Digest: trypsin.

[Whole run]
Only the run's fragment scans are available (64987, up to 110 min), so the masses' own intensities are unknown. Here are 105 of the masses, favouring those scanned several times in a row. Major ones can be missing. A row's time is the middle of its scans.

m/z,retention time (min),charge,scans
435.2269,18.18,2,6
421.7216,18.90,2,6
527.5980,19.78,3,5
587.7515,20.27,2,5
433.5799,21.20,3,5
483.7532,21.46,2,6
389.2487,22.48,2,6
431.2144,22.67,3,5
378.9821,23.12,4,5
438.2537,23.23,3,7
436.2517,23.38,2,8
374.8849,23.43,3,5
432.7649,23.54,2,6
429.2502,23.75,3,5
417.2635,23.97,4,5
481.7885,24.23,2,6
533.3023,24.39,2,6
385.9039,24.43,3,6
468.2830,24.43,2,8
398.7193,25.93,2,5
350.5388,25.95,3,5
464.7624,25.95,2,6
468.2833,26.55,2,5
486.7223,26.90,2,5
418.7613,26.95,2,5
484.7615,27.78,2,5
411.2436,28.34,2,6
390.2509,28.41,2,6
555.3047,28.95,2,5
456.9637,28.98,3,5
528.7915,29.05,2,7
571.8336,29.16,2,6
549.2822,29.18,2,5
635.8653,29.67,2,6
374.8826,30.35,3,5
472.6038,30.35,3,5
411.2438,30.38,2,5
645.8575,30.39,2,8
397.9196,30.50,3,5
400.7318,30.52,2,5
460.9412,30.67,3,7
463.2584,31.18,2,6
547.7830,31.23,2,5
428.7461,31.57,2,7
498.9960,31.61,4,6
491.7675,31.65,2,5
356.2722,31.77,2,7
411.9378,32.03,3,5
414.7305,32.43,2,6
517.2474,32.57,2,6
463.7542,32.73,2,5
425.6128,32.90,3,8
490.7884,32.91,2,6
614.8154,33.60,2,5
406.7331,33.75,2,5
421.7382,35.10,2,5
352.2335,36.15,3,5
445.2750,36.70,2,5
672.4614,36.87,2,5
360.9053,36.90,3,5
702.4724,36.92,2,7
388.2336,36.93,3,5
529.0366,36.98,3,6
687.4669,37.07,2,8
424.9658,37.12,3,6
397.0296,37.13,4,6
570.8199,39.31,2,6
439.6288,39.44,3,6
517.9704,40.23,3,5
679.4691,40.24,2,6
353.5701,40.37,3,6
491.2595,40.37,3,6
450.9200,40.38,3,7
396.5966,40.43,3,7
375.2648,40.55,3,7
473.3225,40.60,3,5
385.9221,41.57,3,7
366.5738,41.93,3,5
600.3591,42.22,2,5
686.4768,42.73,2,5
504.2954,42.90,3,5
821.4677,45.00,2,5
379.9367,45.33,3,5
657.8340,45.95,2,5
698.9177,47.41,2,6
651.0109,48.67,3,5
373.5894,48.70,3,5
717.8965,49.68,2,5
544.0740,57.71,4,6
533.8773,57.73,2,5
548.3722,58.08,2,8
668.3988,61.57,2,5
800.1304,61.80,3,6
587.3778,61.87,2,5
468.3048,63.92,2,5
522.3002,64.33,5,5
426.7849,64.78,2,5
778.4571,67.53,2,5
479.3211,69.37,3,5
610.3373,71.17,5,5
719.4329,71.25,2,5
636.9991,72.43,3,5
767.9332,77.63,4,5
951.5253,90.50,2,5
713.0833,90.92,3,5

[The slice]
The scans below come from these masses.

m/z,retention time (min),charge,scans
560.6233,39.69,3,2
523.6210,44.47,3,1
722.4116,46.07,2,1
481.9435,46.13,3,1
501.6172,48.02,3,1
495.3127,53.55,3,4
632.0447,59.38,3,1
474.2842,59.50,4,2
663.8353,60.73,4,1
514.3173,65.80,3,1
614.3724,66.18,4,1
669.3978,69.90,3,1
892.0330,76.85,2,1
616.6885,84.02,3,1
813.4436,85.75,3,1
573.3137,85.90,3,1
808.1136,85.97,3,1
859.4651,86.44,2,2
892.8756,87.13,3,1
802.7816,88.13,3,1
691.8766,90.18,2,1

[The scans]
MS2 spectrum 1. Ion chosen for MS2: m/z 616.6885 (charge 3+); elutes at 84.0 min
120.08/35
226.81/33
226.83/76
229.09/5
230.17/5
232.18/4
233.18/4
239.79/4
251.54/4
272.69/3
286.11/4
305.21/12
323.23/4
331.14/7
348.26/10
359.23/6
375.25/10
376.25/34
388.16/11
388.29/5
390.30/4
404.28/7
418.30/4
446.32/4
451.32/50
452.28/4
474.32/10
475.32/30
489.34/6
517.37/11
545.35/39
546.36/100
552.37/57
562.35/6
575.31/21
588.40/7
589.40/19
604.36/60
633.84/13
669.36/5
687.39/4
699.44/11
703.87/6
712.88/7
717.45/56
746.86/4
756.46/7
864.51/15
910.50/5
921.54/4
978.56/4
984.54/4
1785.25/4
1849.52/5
Peak identities:
  451.32 y1
  552.37 y2
  699.44 y3
  756.46 y4
  984.54 y7
  376.25 b1
  489.34 b2
  604.36 b3
  717.45 b4
  864.51 b5
  921.54 b6
  978.56 b7
  910.50 y6-NH3
  348.26 a1
  229.09 internal GGN
  286.11 internal GGNG
  120.08 immonium F
  305.21 cleaved tag
Rank 1: [TMTpro]-AIDLFGGNGFTK[TMTpro]
Assignment confidence: almost certain, 99%
Other possibilities: nothing close

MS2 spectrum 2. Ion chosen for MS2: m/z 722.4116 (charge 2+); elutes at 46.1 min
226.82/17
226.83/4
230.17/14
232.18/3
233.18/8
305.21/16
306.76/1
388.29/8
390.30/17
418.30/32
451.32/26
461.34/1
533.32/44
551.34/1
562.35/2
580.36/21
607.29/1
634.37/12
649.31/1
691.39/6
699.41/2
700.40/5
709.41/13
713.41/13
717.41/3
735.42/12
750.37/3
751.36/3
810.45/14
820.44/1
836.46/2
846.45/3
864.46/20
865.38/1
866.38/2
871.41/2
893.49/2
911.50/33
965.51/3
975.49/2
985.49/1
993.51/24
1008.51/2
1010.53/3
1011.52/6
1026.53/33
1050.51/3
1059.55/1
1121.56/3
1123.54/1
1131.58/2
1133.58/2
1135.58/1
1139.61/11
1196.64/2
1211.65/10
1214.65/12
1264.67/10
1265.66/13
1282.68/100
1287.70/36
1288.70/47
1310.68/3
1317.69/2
Peak identities:
  451.32 y1
  580.36 y2
  709.41 y3
  810.45 y4
  911.50 y5
  1026.53 y6
  418.30 b1
  533.32 b2
  634.37 b3
  735.42 b4
  864.46 b5
  993.51 b6
  562.35 y2-H2O
  691.39 y3-H2O
  893.49 y5-H2O
  1008.51 y6-H2O
  717.41 b4-H2O
  846.45 b5-H2O
  975.49 b6-H2O
  390.30 a1
  836.46 a5
  965.51 a6
  713.41 prec-H2O++
  305.21 cleaved tag
Rank 1: [TMTpro]-IDTTEEK[TMTpro]
Assignment confidence: almost certain, 99%
Other possibilities: nothing close

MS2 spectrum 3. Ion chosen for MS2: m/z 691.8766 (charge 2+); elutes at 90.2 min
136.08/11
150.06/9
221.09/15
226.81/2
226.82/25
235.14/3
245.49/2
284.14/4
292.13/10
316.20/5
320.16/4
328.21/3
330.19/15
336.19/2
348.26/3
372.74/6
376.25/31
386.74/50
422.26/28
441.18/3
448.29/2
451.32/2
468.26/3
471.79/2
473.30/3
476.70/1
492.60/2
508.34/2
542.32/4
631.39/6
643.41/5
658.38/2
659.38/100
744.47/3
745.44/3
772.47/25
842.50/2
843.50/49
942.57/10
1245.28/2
Peak identities:
  150.06 y1
  221.09 y2
  441.18 y4
  376.25 b1
  473.30 b2
  659.38 b3
  772.47 b4
  843.50 b5
  942.57 b6
  348.26 a1
  631.39 a3
  744.47 a4
  284.14 internal PW
  292.13 internal YGA
  320.16 internal VYG
  468.26 internal PWIA
  136.08 immonium Y
Rank 1: [TMTpro]-APWIAVYGAM
Assignment confidence: almost certain, 99%
Other possibilities: nothing close

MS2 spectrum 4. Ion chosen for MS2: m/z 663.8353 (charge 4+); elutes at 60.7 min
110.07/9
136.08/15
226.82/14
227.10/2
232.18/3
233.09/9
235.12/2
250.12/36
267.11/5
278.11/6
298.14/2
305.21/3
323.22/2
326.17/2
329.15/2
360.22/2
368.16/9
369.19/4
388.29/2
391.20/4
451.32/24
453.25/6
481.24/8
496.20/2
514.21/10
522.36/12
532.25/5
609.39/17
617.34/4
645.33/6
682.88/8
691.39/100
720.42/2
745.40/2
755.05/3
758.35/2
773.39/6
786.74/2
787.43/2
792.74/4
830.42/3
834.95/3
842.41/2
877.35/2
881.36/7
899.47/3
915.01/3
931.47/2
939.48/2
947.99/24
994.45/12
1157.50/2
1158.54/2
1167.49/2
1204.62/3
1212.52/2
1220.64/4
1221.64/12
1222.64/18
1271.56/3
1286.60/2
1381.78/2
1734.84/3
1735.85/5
Peak identities:
  451.32 y1
  522.36 y2
  609.39 y3
  1381.78 y9
  691.39 y9++
  834.95 y12++
  899.47 y13++
  947.99 y14++
  278.11 b2
  391.20 b3
  758.35 b6
  1271.56 b11
  720.42 y4-NH3
  360.22 y4-H2O++
  682.88 y9-NH3++
  939.48 y14-NH3++
  250.12 a2
  227.10 internal PE
  235.12 internal HP
  267.11 internal EH
  298.14 internal PEA
  368.16 internal TEH
  369.19 internal DPR
  481.24 internal LTEH
  514.21 internal PEATD
  532.25 internal PRDY
  645.33 internal PRDYL
  773.39 internal PRDYLQ
  110.07 immonium H
  136.08 immonium Y
  305.21 cleaved tag
Rank 1: NYLTEHPEATDPRDYLQSAK[TMTpro]
Assignment confidence: highly likely, 90%
Other possibilities: nothing close

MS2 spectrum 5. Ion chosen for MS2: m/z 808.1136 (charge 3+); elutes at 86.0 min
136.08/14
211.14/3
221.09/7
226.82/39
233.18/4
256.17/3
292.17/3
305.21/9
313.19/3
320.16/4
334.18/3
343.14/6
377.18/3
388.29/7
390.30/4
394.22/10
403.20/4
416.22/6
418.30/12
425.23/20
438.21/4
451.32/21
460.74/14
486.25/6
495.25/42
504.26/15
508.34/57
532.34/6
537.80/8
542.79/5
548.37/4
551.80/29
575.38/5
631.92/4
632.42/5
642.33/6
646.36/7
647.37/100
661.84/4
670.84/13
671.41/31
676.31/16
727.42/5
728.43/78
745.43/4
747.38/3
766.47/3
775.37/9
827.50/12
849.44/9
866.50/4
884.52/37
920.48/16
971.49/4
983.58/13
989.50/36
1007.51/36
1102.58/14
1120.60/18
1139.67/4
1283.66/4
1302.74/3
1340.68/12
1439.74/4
Peak identities:
  451.32 y1
  508.34 y2
  671.41 y3
  728.43 y4
  827.50 y5
  884.52 y6
  983.58 y7
  1139.67 y9
  1302.74 y10
  418.30 b1
  532.34 b2
  647.37 b3
  849.44 b4
  920.48 b5
  1007.51 b6
  1120.60 b7
  1283.66 b8
  1340.68 b9
  1439.74 b10
  989.50 b6-H2O
  1102.58 b7-H2O
  390.30 a1
  221.09 internal YG
  256.17 internal GVV
  313.19 internal GVVG
  320.16 internal YGV
  334.18 internal IYG
  377.18 internal GVGY
  136.08 immonium Y
  305.21 cleaved tag
Rank 1: [TMTpro]-INDW[Oxidation]ASIYGVVGVGYGK[TMTpro]
Assignment confidence: highly likely, 90%
Other possibilities: nothing close

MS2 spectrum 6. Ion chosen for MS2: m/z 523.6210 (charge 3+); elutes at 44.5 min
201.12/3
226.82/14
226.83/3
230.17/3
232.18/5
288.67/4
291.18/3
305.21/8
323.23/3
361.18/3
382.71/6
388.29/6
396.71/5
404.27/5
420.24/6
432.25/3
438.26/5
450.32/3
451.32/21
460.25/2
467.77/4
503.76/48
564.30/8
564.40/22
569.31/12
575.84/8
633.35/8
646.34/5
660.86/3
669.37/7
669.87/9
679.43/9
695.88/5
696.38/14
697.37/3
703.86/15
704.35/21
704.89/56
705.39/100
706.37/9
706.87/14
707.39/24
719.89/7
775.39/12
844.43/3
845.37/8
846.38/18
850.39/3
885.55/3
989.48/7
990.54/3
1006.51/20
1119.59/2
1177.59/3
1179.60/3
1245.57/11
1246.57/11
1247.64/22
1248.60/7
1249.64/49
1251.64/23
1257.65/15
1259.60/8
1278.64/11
Peak identities: no assignments
Rank 1: no reliable match

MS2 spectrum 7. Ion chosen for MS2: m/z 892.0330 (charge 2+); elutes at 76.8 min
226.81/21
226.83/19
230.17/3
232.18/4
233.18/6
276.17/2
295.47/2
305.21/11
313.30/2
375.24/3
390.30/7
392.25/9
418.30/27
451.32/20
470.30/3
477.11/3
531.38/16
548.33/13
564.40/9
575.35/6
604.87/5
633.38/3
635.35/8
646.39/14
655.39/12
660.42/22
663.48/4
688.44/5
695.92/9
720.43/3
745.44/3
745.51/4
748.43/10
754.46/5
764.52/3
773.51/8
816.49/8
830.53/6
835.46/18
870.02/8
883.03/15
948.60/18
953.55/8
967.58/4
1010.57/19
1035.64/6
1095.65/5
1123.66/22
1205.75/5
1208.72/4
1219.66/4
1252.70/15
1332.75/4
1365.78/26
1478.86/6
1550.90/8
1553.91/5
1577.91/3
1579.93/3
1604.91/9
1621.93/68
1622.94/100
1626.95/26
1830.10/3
Peak identities:
  451.32 y1
  564.40 y2
  663.48 y3
  764.52 y4
  948.60 y6
  1035.64 y7
  1205.75 y9
  392.25 b1
  635.35 b3
  748.43 b4
  835.46 b5
  1219.66 b9
  1332.75 b10
  720.43 a4
  883.03 prec-H2O++
  305.21 cleaved tag
Rank 1: [TMTpro]-SWGLSPSTVIK[TMTpro]
Assignment confidence: almost certain, 99%
Other possibilities: nothing close
Likely co-fragmented peptide: [TMTpro]-LLELGHQITVVTR (2+), giving y2 276.17, y3 375.24, b2 531.38, y5 575.35, b3 660.42, y6 688.44, b4 773.51, y7 816.49, b5 830.53, y8 953.55, y9 1010.57, b7 1095.65, y10 1123.66, y11 1252.70, y12 1365.78

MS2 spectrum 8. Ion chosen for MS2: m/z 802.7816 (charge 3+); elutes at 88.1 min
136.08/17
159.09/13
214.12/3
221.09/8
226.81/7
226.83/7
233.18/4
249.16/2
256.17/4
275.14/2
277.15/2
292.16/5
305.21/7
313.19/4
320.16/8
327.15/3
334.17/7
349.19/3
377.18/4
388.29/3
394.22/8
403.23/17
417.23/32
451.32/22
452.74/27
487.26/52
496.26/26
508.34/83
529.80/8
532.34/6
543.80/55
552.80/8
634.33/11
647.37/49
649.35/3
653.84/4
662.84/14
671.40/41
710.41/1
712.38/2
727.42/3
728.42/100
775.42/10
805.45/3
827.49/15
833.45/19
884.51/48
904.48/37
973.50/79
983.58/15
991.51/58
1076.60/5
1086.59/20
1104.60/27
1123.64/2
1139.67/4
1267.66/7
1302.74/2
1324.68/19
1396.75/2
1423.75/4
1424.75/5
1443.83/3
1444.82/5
Relative to scan 5, this peptide measures about 16.00 Da lighter. Shared peaks include that scan's y2, y3, y4, y5, y6, y7, y9 and y10. Shifted by that mass: that scan's b4 to 833.45, b5 to 904.48, b6 to 991.51, b7 to 1104.60, b8 to 1267.66.
Peak identities:
  451.32 y1
  508.34 y2
  671.40 y3
  728.42 y4
  827.49 y5
  884.51 y6
  983.58 y7
  1139.67 y9
  1302.74 y10
  532.34 b2
  647.37 b3
  833.45 b4
  904.48 b5
  991.51 b6
  1104.60 b7
  1267.66 b8
  1324.68 b9
  1423.75 b10
  710.41 y4-H2O
  973.50 b6-H2O
  1086.59 b7-H2O
  805.45 a4
  1076.60 a7
  214.12 internal GVG
  221.09 internal YG
  249.16 internal IY-CO
  256.17 internal GVV
  277.15 internal IY
  313.19 internal GVVG
  320.16 internal YGV
  334.17 internal IYG
  377.18 internal GVGY
  136.08 immonium Y
  159.09 immonium W
  305.21 cleaved tag
  1424.75 b10 M+1
Rank 1: [TMTpro]-INDWASIYGVVGVGYGK[TMTpro]
Assignment confidence: highly likely, 95%
Other possibilities: nothing close

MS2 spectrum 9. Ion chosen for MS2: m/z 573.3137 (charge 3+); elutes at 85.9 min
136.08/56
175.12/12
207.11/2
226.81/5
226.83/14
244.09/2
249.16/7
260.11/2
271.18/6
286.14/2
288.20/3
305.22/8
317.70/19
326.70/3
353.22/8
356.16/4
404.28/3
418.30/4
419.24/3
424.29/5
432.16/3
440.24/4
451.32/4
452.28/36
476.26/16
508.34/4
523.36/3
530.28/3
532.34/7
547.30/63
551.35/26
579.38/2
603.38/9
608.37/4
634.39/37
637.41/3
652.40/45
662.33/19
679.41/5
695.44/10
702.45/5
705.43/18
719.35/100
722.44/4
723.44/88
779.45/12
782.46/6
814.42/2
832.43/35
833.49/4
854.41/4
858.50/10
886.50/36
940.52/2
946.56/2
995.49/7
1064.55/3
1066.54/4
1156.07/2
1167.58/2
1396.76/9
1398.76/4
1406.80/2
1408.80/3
Peak identities:
  175.12 y1
  288.20 y2
  419.24 y3
  476.26 y4
  547.30 y5
  662.33 y6
  719.35 y7
  832.43 y8
  995.49 y9
  1066.54 y10
  1167.58 y11
  452.28 b1
  551.35 b2
  652.40 b3
  723.44 b4
  886.50 b5
  271.18 y2-NH3
  530.28 y5-NH3
  814.42 y8-H2O
  634.39 b3-H2O
  705.43 b4-H2O
  424.29 a1
  523.36 a2
  695.44 a4
  858.50 a5
  244.09 internal GDA
  260.11 internal AGM
  286.14 internal LGD
  136.08 immonium Y
  305.22 cleaved tag
Rank 1: [TMTpro]-FVTAYLGDAGMLR
Assignment confidence: almost certain, 99%
Other possibilities: nothing close

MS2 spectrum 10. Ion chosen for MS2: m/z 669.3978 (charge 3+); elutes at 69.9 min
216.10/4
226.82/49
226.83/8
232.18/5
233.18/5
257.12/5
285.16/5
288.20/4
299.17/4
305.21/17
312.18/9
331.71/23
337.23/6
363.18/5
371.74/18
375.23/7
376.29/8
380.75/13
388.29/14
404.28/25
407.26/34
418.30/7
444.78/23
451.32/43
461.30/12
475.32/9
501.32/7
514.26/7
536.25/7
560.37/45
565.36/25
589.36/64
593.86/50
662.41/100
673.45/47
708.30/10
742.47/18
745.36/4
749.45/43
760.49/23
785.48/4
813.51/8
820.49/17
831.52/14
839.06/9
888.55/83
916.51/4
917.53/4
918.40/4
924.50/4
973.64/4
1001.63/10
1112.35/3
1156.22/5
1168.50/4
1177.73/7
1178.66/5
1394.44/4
Peak identities:
  451.32 y1
  565.36 y2
  662.41 y3
  331.71 y3++
  749.45 y4
  375.23 y4++
  820.49 y5
  404.28 b1
  461.30 b2
  560.37 b3
  673.45 b4
  760.49 b5
  831.52 b6
  888.55 b7
  1001.63 b8
  742.47 b5-H2O
  813.51 b6-H2O
  376.29 a1
  973.64 a8
  216.10 internal SAG
  257.12 internal NAA
  285.16 internal GIN
  299.17 internal INA
  305.21 cleaved tag
Rank 1: [TMTpro]-VGVLSAGINAASPNK[TMTpro]
Assignment confidence: almost certain, 99%
Other possibilities: nothing close

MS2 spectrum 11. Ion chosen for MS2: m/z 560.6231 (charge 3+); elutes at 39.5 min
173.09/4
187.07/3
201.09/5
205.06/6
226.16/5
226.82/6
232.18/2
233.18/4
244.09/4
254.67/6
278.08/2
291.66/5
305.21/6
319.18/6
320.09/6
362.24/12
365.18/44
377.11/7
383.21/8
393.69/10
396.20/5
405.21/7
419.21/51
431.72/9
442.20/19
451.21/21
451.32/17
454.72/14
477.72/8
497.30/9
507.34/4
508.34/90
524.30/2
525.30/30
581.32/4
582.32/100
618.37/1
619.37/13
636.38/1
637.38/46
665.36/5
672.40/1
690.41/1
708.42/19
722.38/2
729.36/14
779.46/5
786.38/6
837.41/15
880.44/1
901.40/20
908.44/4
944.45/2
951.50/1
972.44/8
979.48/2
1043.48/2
Peak identities:
  451.32 y1
  226.16 y1++
  508.34 y2
  254.67 y2++
  637.38 y3
  708.42 y4
  779.46 y5
  951.50 y7
  362.24 b1
  525.30 b2
  582.32 b3
  729.36 b4
  786.38 b5
  901.40 b6
  972.44 b7
  1043.48 b8
  619.37 y3-H2O
  690.41 y4-H2O
  665.36 b4-CH4SO
  722.38 b5-CH4SO
  837.41 b6-CH4SO
  908.44 b7-CH4SO
  979.48 b8-CH4SO
  497.30 a2
  944.45 a7
  173.09 internal AE-CO
  187.07 internal DA
  201.09 internal AE
  205.06 internal GM[Oxidation]
  244.09 internal GDA
  320.09 internal M[Oxidation]GD
  377.11 internal GM[Oxidation]GD
  305.21 cleaved tag
Rank 1: [TMTpro]-GYGM[Oxidation]GDAAEGK[TMTpro]
Assignment confidence: almost certain, 99%
Other possibilities: nothing close

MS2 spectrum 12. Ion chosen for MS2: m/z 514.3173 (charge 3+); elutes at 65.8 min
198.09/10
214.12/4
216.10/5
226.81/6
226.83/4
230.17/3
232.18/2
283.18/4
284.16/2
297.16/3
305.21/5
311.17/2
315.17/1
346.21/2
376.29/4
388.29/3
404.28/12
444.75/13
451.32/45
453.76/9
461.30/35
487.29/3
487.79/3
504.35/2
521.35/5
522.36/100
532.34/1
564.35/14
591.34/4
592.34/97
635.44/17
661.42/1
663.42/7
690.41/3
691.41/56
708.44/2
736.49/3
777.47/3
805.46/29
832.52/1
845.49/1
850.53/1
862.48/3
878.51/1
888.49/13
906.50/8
Peak identities:
  451.32 y1
  522.36 y2
  635.44 y3
  736.49 y4
  850.53 y5
  404.28 b1
  461.30 b2
  592.34 b3
  691.41 b4
  805.46 b5
  906.50 b6
  504.35 y2-H2O
  832.52 y5-H2O
  888.49 b6-H2O
  376.29 a1
  564.35 a3
  663.42 a4
  777.47 a5
  878.51 a6
  198.09 internal NT-H2O
  214.12 internal VN
  216.10 internal NT
  297.16 internal VNT-H2O
  315.17 internal VNT
  305.21 cleaved tag
Rank 1: [TMTpro]-VGMVNTLAK[TMTpro]
Assignment confidence: almost certain, 99%
Other possibilities: nothing close

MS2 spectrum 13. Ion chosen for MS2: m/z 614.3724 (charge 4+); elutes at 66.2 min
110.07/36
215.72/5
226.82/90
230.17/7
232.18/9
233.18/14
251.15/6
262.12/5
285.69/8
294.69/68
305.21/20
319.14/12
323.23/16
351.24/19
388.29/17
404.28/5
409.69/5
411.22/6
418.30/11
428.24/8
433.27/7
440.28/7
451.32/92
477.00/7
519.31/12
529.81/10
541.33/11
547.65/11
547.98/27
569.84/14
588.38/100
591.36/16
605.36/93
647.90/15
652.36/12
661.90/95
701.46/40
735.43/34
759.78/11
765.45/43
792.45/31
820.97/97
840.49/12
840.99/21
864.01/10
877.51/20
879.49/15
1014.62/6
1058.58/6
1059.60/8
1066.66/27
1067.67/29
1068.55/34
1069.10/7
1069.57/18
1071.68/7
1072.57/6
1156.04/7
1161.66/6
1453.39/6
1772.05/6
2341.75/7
Peak identities:
  451.32 y1
  588.38 y2
  294.69 y2++
  701.46 y3
  351.24 y3++
  433.27 b1
  541.33 b4++
  569.84 b5++
  605.36 b6++
  661.90 b7++
  735.43 b8++
  792.45 b9++
  820.97 b10++
  877.51 b11++
  251.15 internal IH
  262.12 internal FN
  319.14 internal FNG
  110.07 immonium H
  305.21 cleaved tag
Rank 1: [TMTpro]-QK[TMTpro]ESGAIFNGIIHK[TMTpro]
Assignment confidence: almost certain, 99%
Other possibilities: nothing close

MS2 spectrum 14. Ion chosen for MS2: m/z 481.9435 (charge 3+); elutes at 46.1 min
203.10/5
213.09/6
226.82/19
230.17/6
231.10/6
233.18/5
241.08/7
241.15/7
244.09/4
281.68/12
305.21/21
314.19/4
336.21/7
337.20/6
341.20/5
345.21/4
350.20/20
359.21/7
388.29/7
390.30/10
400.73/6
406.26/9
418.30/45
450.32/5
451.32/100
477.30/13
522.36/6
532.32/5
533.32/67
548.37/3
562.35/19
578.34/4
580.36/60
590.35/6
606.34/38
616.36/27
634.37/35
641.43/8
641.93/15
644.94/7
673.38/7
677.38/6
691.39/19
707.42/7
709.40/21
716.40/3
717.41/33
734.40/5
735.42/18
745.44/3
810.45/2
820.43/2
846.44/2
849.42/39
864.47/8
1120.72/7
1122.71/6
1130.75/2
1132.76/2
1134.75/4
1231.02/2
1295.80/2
The same neutral mass as scan 2, at another charge and at about the same time. The peaks in common include that scan's b2, b3, b4, b5, y1, y2, y3 and y4.
Peak identities:
  451.32 y1
  580.36 y2
  709.40 y3
  810.45 y4
  418.30 b1
  533.32 b2
  634.37 b3
  735.42 b4
  864.47 b5
  562.35 y2-H2O
  281.68 y2-H2O++
  691.39 y3-H2O
  616.36 b3-H2O
  717.41 b4-H2O
  846.44 b5-H2O
  390.30 a1
  707.42 a4
  203.10 internal TT
  213.09 internal TE-H2O
  231.10 internal TE
  305.21 cleaved tag
Rank 1: [TMTpro]-IDTTEEK[TMTpro]
Assignment confidence: almost certain, 99%
Other possibilities: nothing close

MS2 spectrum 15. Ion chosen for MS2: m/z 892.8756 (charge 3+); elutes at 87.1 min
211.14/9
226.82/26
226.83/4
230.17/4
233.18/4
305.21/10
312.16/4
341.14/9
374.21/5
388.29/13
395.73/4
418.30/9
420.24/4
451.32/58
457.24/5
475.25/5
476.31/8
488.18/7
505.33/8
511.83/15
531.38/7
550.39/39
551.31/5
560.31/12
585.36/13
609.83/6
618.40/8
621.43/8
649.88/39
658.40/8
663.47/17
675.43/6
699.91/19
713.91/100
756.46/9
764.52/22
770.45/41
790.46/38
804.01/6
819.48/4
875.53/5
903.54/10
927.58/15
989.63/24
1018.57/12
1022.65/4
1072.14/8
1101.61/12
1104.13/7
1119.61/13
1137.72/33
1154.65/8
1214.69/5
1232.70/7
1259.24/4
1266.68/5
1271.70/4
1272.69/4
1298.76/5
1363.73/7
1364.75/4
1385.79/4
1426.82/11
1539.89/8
Peak identities:
  451.32 y1
  550.39 y2
  663.47 y3
  764.52 y4
  927.58 y5
  1137.72 y7
  420.24 b1
  476.31 b3++
  1022.65 b4
  511.83 b4++
  585.36 b5++
  1298.76 b6
  649.88 b6++
  1426.82 b7
  713.91 b7++
  1539.89 b8
  770.45 b8++
  875.53 b10++
  211.14 internal IP
  374.21 internal PLY
  475.25 internal PLYT
  305.21 cleaved tag
Rank 1: [TMTpro]-DK[TMTpro]VAFEQIPLYTLVK[TMTpro]
Assignment confidence: more likely than not, 65%
Other possibilities: [TMTpro]-DK[TMTpro]VAFEQLPLYTLVK[TMTpro] (less likely, 35%)
I/L variants: identical fragment masses.
Likely co-fragmented peptide: [TMTpro]-LSLGDLDTLM[Oxidation]PQDMINAK[TMTpro]PISAAVK[TMTpro] (4+), giving b2 505.33, y3 621.43, b4 675.43, b5 790.46, b6 903.54, y7 989.63, b7 1018.57, b9 1232.70

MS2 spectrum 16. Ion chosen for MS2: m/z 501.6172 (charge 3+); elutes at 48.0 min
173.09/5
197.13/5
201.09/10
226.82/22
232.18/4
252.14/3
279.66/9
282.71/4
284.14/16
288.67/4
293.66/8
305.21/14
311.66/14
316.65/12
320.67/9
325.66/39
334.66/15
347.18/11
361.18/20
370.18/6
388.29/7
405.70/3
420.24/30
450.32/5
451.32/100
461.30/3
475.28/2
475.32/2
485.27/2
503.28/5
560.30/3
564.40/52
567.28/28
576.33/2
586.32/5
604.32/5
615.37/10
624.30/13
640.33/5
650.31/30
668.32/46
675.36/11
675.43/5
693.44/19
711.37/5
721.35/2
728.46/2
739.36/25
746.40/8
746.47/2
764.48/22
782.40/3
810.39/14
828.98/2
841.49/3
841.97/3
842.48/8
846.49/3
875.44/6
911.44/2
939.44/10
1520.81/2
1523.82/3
Peak identities:
  451.32 y1
  564.40 y2
  282.71 y2++
  693.44 y3
  764.48 y4
  420.24 b1
  567.28 b2
  668.32 b3
  739.36 b4
  810.39 b5
  939.44 b6
  675.43 y3-H2O
  746.47 y4-H2O
  503.28 b2-CH4SO
  604.32 b3-CH4SO
  650.31 b3-H2O
  675.36 b4-CH4SO
  721.35 b4-H2O
  746.40 b5-CH4SO
  875.44 b6-CH4SO
  640.33 a3
  711.37 a4
  782.40 a5
  911.44 a6
  173.09 internal TA
  201.09 internal AE
  305.21 cleaved tag
Rank 1: [TMTpro]-DM[Oxidation]TAAELK[TMTpro]
Assignment confidence: almost certain, 99%
Other possibilities: nothing close

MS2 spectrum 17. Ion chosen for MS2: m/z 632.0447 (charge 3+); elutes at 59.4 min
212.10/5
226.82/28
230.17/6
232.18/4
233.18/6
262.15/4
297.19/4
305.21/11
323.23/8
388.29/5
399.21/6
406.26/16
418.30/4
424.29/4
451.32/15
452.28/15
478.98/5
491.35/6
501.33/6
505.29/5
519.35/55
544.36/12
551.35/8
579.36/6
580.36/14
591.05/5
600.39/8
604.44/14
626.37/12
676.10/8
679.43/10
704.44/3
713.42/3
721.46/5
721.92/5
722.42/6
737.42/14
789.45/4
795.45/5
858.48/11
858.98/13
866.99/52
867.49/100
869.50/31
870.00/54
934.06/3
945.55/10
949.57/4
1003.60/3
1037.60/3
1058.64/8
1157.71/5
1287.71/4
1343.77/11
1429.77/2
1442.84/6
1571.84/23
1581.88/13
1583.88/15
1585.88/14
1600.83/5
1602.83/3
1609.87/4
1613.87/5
Peak identities:
  721.46 y3
  945.55 y5
  1058.64 y6
  1157.71 y7
  579.36 y7++
  1343.77 y9
  1442.84 y10
  721.92 y10++
  452.28 b1
  551.35 b2
  737.42 b4
  949.57 b6
  1287.71 b9
  704.44 y3-NH3
  424.29 a1
  626.37 prec-NH3+++
  305.21 cleaved tag
  722.42 y10++ M+1
Rank 1: [TMTpro]-FVGEVLSHNK[TMTpro]R
Assignment confidence: almost certain, 99%
Other possibilities: nothing close

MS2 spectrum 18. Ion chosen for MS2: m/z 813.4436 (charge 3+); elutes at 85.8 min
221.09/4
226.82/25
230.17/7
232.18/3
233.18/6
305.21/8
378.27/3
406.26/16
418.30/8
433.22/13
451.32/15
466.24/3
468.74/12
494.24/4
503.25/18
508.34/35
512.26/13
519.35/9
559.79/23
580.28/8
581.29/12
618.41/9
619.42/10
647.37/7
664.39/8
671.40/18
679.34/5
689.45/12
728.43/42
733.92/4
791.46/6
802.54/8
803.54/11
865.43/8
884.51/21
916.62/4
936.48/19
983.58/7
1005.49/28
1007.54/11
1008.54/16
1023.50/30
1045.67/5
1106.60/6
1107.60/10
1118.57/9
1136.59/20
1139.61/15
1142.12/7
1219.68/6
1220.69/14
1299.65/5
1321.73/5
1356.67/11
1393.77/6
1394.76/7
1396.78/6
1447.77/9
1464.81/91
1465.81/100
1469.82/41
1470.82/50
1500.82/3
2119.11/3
Against scan 8, this peptide measures about 31.99 Da heavier. Recurring here: that scan's b3, y1, y2, y3, y4, y6 and y7. Shifted by that mass: scan 8's b4 to 865.43, b5 to 936.48, b6 to 1023.50, b7 to 1136.59, b8 to 1299.65.
Peak identities:
  451.32 y1
  508.34 y2
  671.40 y3
  728.43 y4
  884.51 y6
  983.58 y7
  418.30 b1
  647.37 b3
  865.43 b4
  936.48 b5
  1023.50 b6
  1136.59 b7
  1299.65 b8
  1356.67 b9
  1005.49 b6-H2O
  1118.57 b7-H2O
  305.21 cleaved tag
Rank 1: [TMTpro]-INDW[Dioxidation]ASIYGVVGVGYGK[TMTpro]
Assignment confidence: highly likely, 90%
Other possibilities: nothing close

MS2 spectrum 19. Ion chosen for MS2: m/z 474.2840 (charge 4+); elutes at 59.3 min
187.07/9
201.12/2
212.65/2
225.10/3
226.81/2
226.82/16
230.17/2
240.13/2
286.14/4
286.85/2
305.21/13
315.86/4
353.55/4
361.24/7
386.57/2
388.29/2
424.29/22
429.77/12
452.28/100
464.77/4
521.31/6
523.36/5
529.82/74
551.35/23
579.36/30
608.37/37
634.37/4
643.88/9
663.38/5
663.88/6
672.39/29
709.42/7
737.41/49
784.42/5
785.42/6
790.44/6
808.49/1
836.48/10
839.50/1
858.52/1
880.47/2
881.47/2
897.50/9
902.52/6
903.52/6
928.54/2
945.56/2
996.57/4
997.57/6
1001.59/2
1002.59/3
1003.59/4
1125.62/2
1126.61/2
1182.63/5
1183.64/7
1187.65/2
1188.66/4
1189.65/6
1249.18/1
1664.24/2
The same neutral mass as scan 17, in a different charge state and at about the same time. Recurring here: scan 17's b1, b2, b4, y5 and y7++.
Peak identities:
  361.24 y3++
  858.52 y4
  429.77 y4++
  286.85 y4+++
  945.56 y5
  315.86 y5+++
  529.82 y6++
  353.55 y6+++
  579.36 y7++
  386.57 y7+++
  643.88 y8++
  672.39 y9++
  452.28 b1
  551.35 b2
  608.37 b3
  737.41 b4
  836.48 b5
  928.54 y5-NH3
  464.77 y5-NH3++
  521.31 y6-NH3++
  663.38 y9-H2O++
  424.29 a1
  523.36 a2
  709.42 a4
  808.49 a5
  187.07 internal GE
  201.12 internal LS
  225.10 internal SH
  286.14 internal VGE
  305.21 cleaved tag
  663.88 y9-H2O++ M+1
Rank 1: [TMTpro]-FVGEVLSHNK[TMTpro]R
Assignment confidence: almost certain, 99%
Other possibilities: nothing close

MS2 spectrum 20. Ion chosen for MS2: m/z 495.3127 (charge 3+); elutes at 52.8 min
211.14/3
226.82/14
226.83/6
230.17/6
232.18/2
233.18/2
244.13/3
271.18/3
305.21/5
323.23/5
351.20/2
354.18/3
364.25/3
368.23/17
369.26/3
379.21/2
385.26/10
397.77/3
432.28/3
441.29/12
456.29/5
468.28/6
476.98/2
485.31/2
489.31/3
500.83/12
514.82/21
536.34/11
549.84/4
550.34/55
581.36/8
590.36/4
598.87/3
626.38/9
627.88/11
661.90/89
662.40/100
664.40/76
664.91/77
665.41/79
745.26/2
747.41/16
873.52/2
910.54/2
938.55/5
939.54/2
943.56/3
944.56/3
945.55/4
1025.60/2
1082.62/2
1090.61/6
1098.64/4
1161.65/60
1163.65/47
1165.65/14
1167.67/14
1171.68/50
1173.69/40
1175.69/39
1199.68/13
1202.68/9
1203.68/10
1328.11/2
Peak identities:
  385.26 y3
  456.29 y4
  747.41 y7
  369.26 b1++
  397.77 b2++
  441.29 b3++
  514.82 b4++
  550.34 b5++
  598.87 b6++
  271.18 y2-NH3
  368.23 y3-NH3
  432.28 b3-H2O++
  489.31 prec-H2O+++
  305.21 cleaved tag
Rank 1: [TMTpro]-K[TMTpro]GSFAPLR
Assignment confidence: almost certain, 99%
Other possibilities: nothing close

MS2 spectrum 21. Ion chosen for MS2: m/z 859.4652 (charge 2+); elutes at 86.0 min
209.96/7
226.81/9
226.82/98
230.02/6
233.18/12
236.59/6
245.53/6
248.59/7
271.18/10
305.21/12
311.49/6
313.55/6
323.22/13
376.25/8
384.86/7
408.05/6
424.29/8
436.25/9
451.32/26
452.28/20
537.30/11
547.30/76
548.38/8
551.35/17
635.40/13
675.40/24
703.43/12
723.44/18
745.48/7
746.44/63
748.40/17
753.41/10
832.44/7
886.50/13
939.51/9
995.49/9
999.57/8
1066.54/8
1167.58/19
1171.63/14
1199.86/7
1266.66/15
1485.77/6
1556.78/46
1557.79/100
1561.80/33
Same neutral mass as scan 9, at another charge and at about the same time. Shared peaks include scan 9's b2, b4, b5, y5, y8, y9, y10 and y11.
Peak identities:
  547.30 y5
  832.44 y8
  995.49 y9
  1066.54 y10
  1167.58 y11
  1266.66 y12
  452.28 b1
  551.35 b2
  723.44 b4
  886.50 b5
  999.57 b6
  1171.63 b8
  271.18 y2-NH3
  424.29 a1
  305.21 cleaved tag
Rank 1: [TMTpro]-FVTAYLGDAGMLR
Assignment confidence: almost certain, 99%
Other possibilities: nothing close

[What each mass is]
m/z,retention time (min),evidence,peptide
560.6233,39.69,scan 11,[TMTpro]-GYGM[Oxidation]GDAAEGK[TMTpro]
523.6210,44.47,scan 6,unassigned
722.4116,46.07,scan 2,[TMTpro]-IDTTEEK[TMTpro]
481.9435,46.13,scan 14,[TMTpro]-IDTTEEK[TMTpro]
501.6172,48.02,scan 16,[TMTpro]-DM[Oxidation]TAAELK[TMTpro]
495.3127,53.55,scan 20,[TMTpro]-K[TMTpro]GSFAPLR
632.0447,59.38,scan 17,[TMTpro]-FVGEVLSHNK[TMTpro]R
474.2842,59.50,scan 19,[TMTpro]-FVGEVLSHNK[TMTpro]R
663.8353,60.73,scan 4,NYLTEHPEATDPRDYLQSAK[TMTpro]
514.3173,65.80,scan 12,[TMTpro]-VGMVNTLAK[TMTpro]
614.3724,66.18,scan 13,[TMTpro]-QK[TMTpro]ESGAIFNGIIHK[TMTpro]
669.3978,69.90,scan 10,[TMTpro]-VGVLSAGINAASPNK[TMTpro]
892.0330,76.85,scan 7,[TMTpro]-SWGLSPSTVIK[TMTpro]
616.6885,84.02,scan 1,[TMTpro]-AIDLFGGNGFTK[TMTpro]
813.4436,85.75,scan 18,[TMTpro]-INDW[Dioxidation]ASIYGVVGVGYGK[TMTpro]
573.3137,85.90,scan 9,[TMTpro]-FVTAYLGDAGMLR
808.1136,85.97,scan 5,[TMTpro]-INDW[Oxidation]ASIYGVVGVGYGK[TMTpro]
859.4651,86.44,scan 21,[TMTpro]-FVTAYLGDAGMLR
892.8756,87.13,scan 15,[TMTpro]-DK[TMTpro]VAFEQIPLYTLVK[TMTpro] (I or L uncertain)
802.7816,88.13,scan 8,[TMTpro]-INDWASIYGVVGVGYGK[TMTpro]
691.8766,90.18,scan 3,[TMTpro]-APWIAVYGAM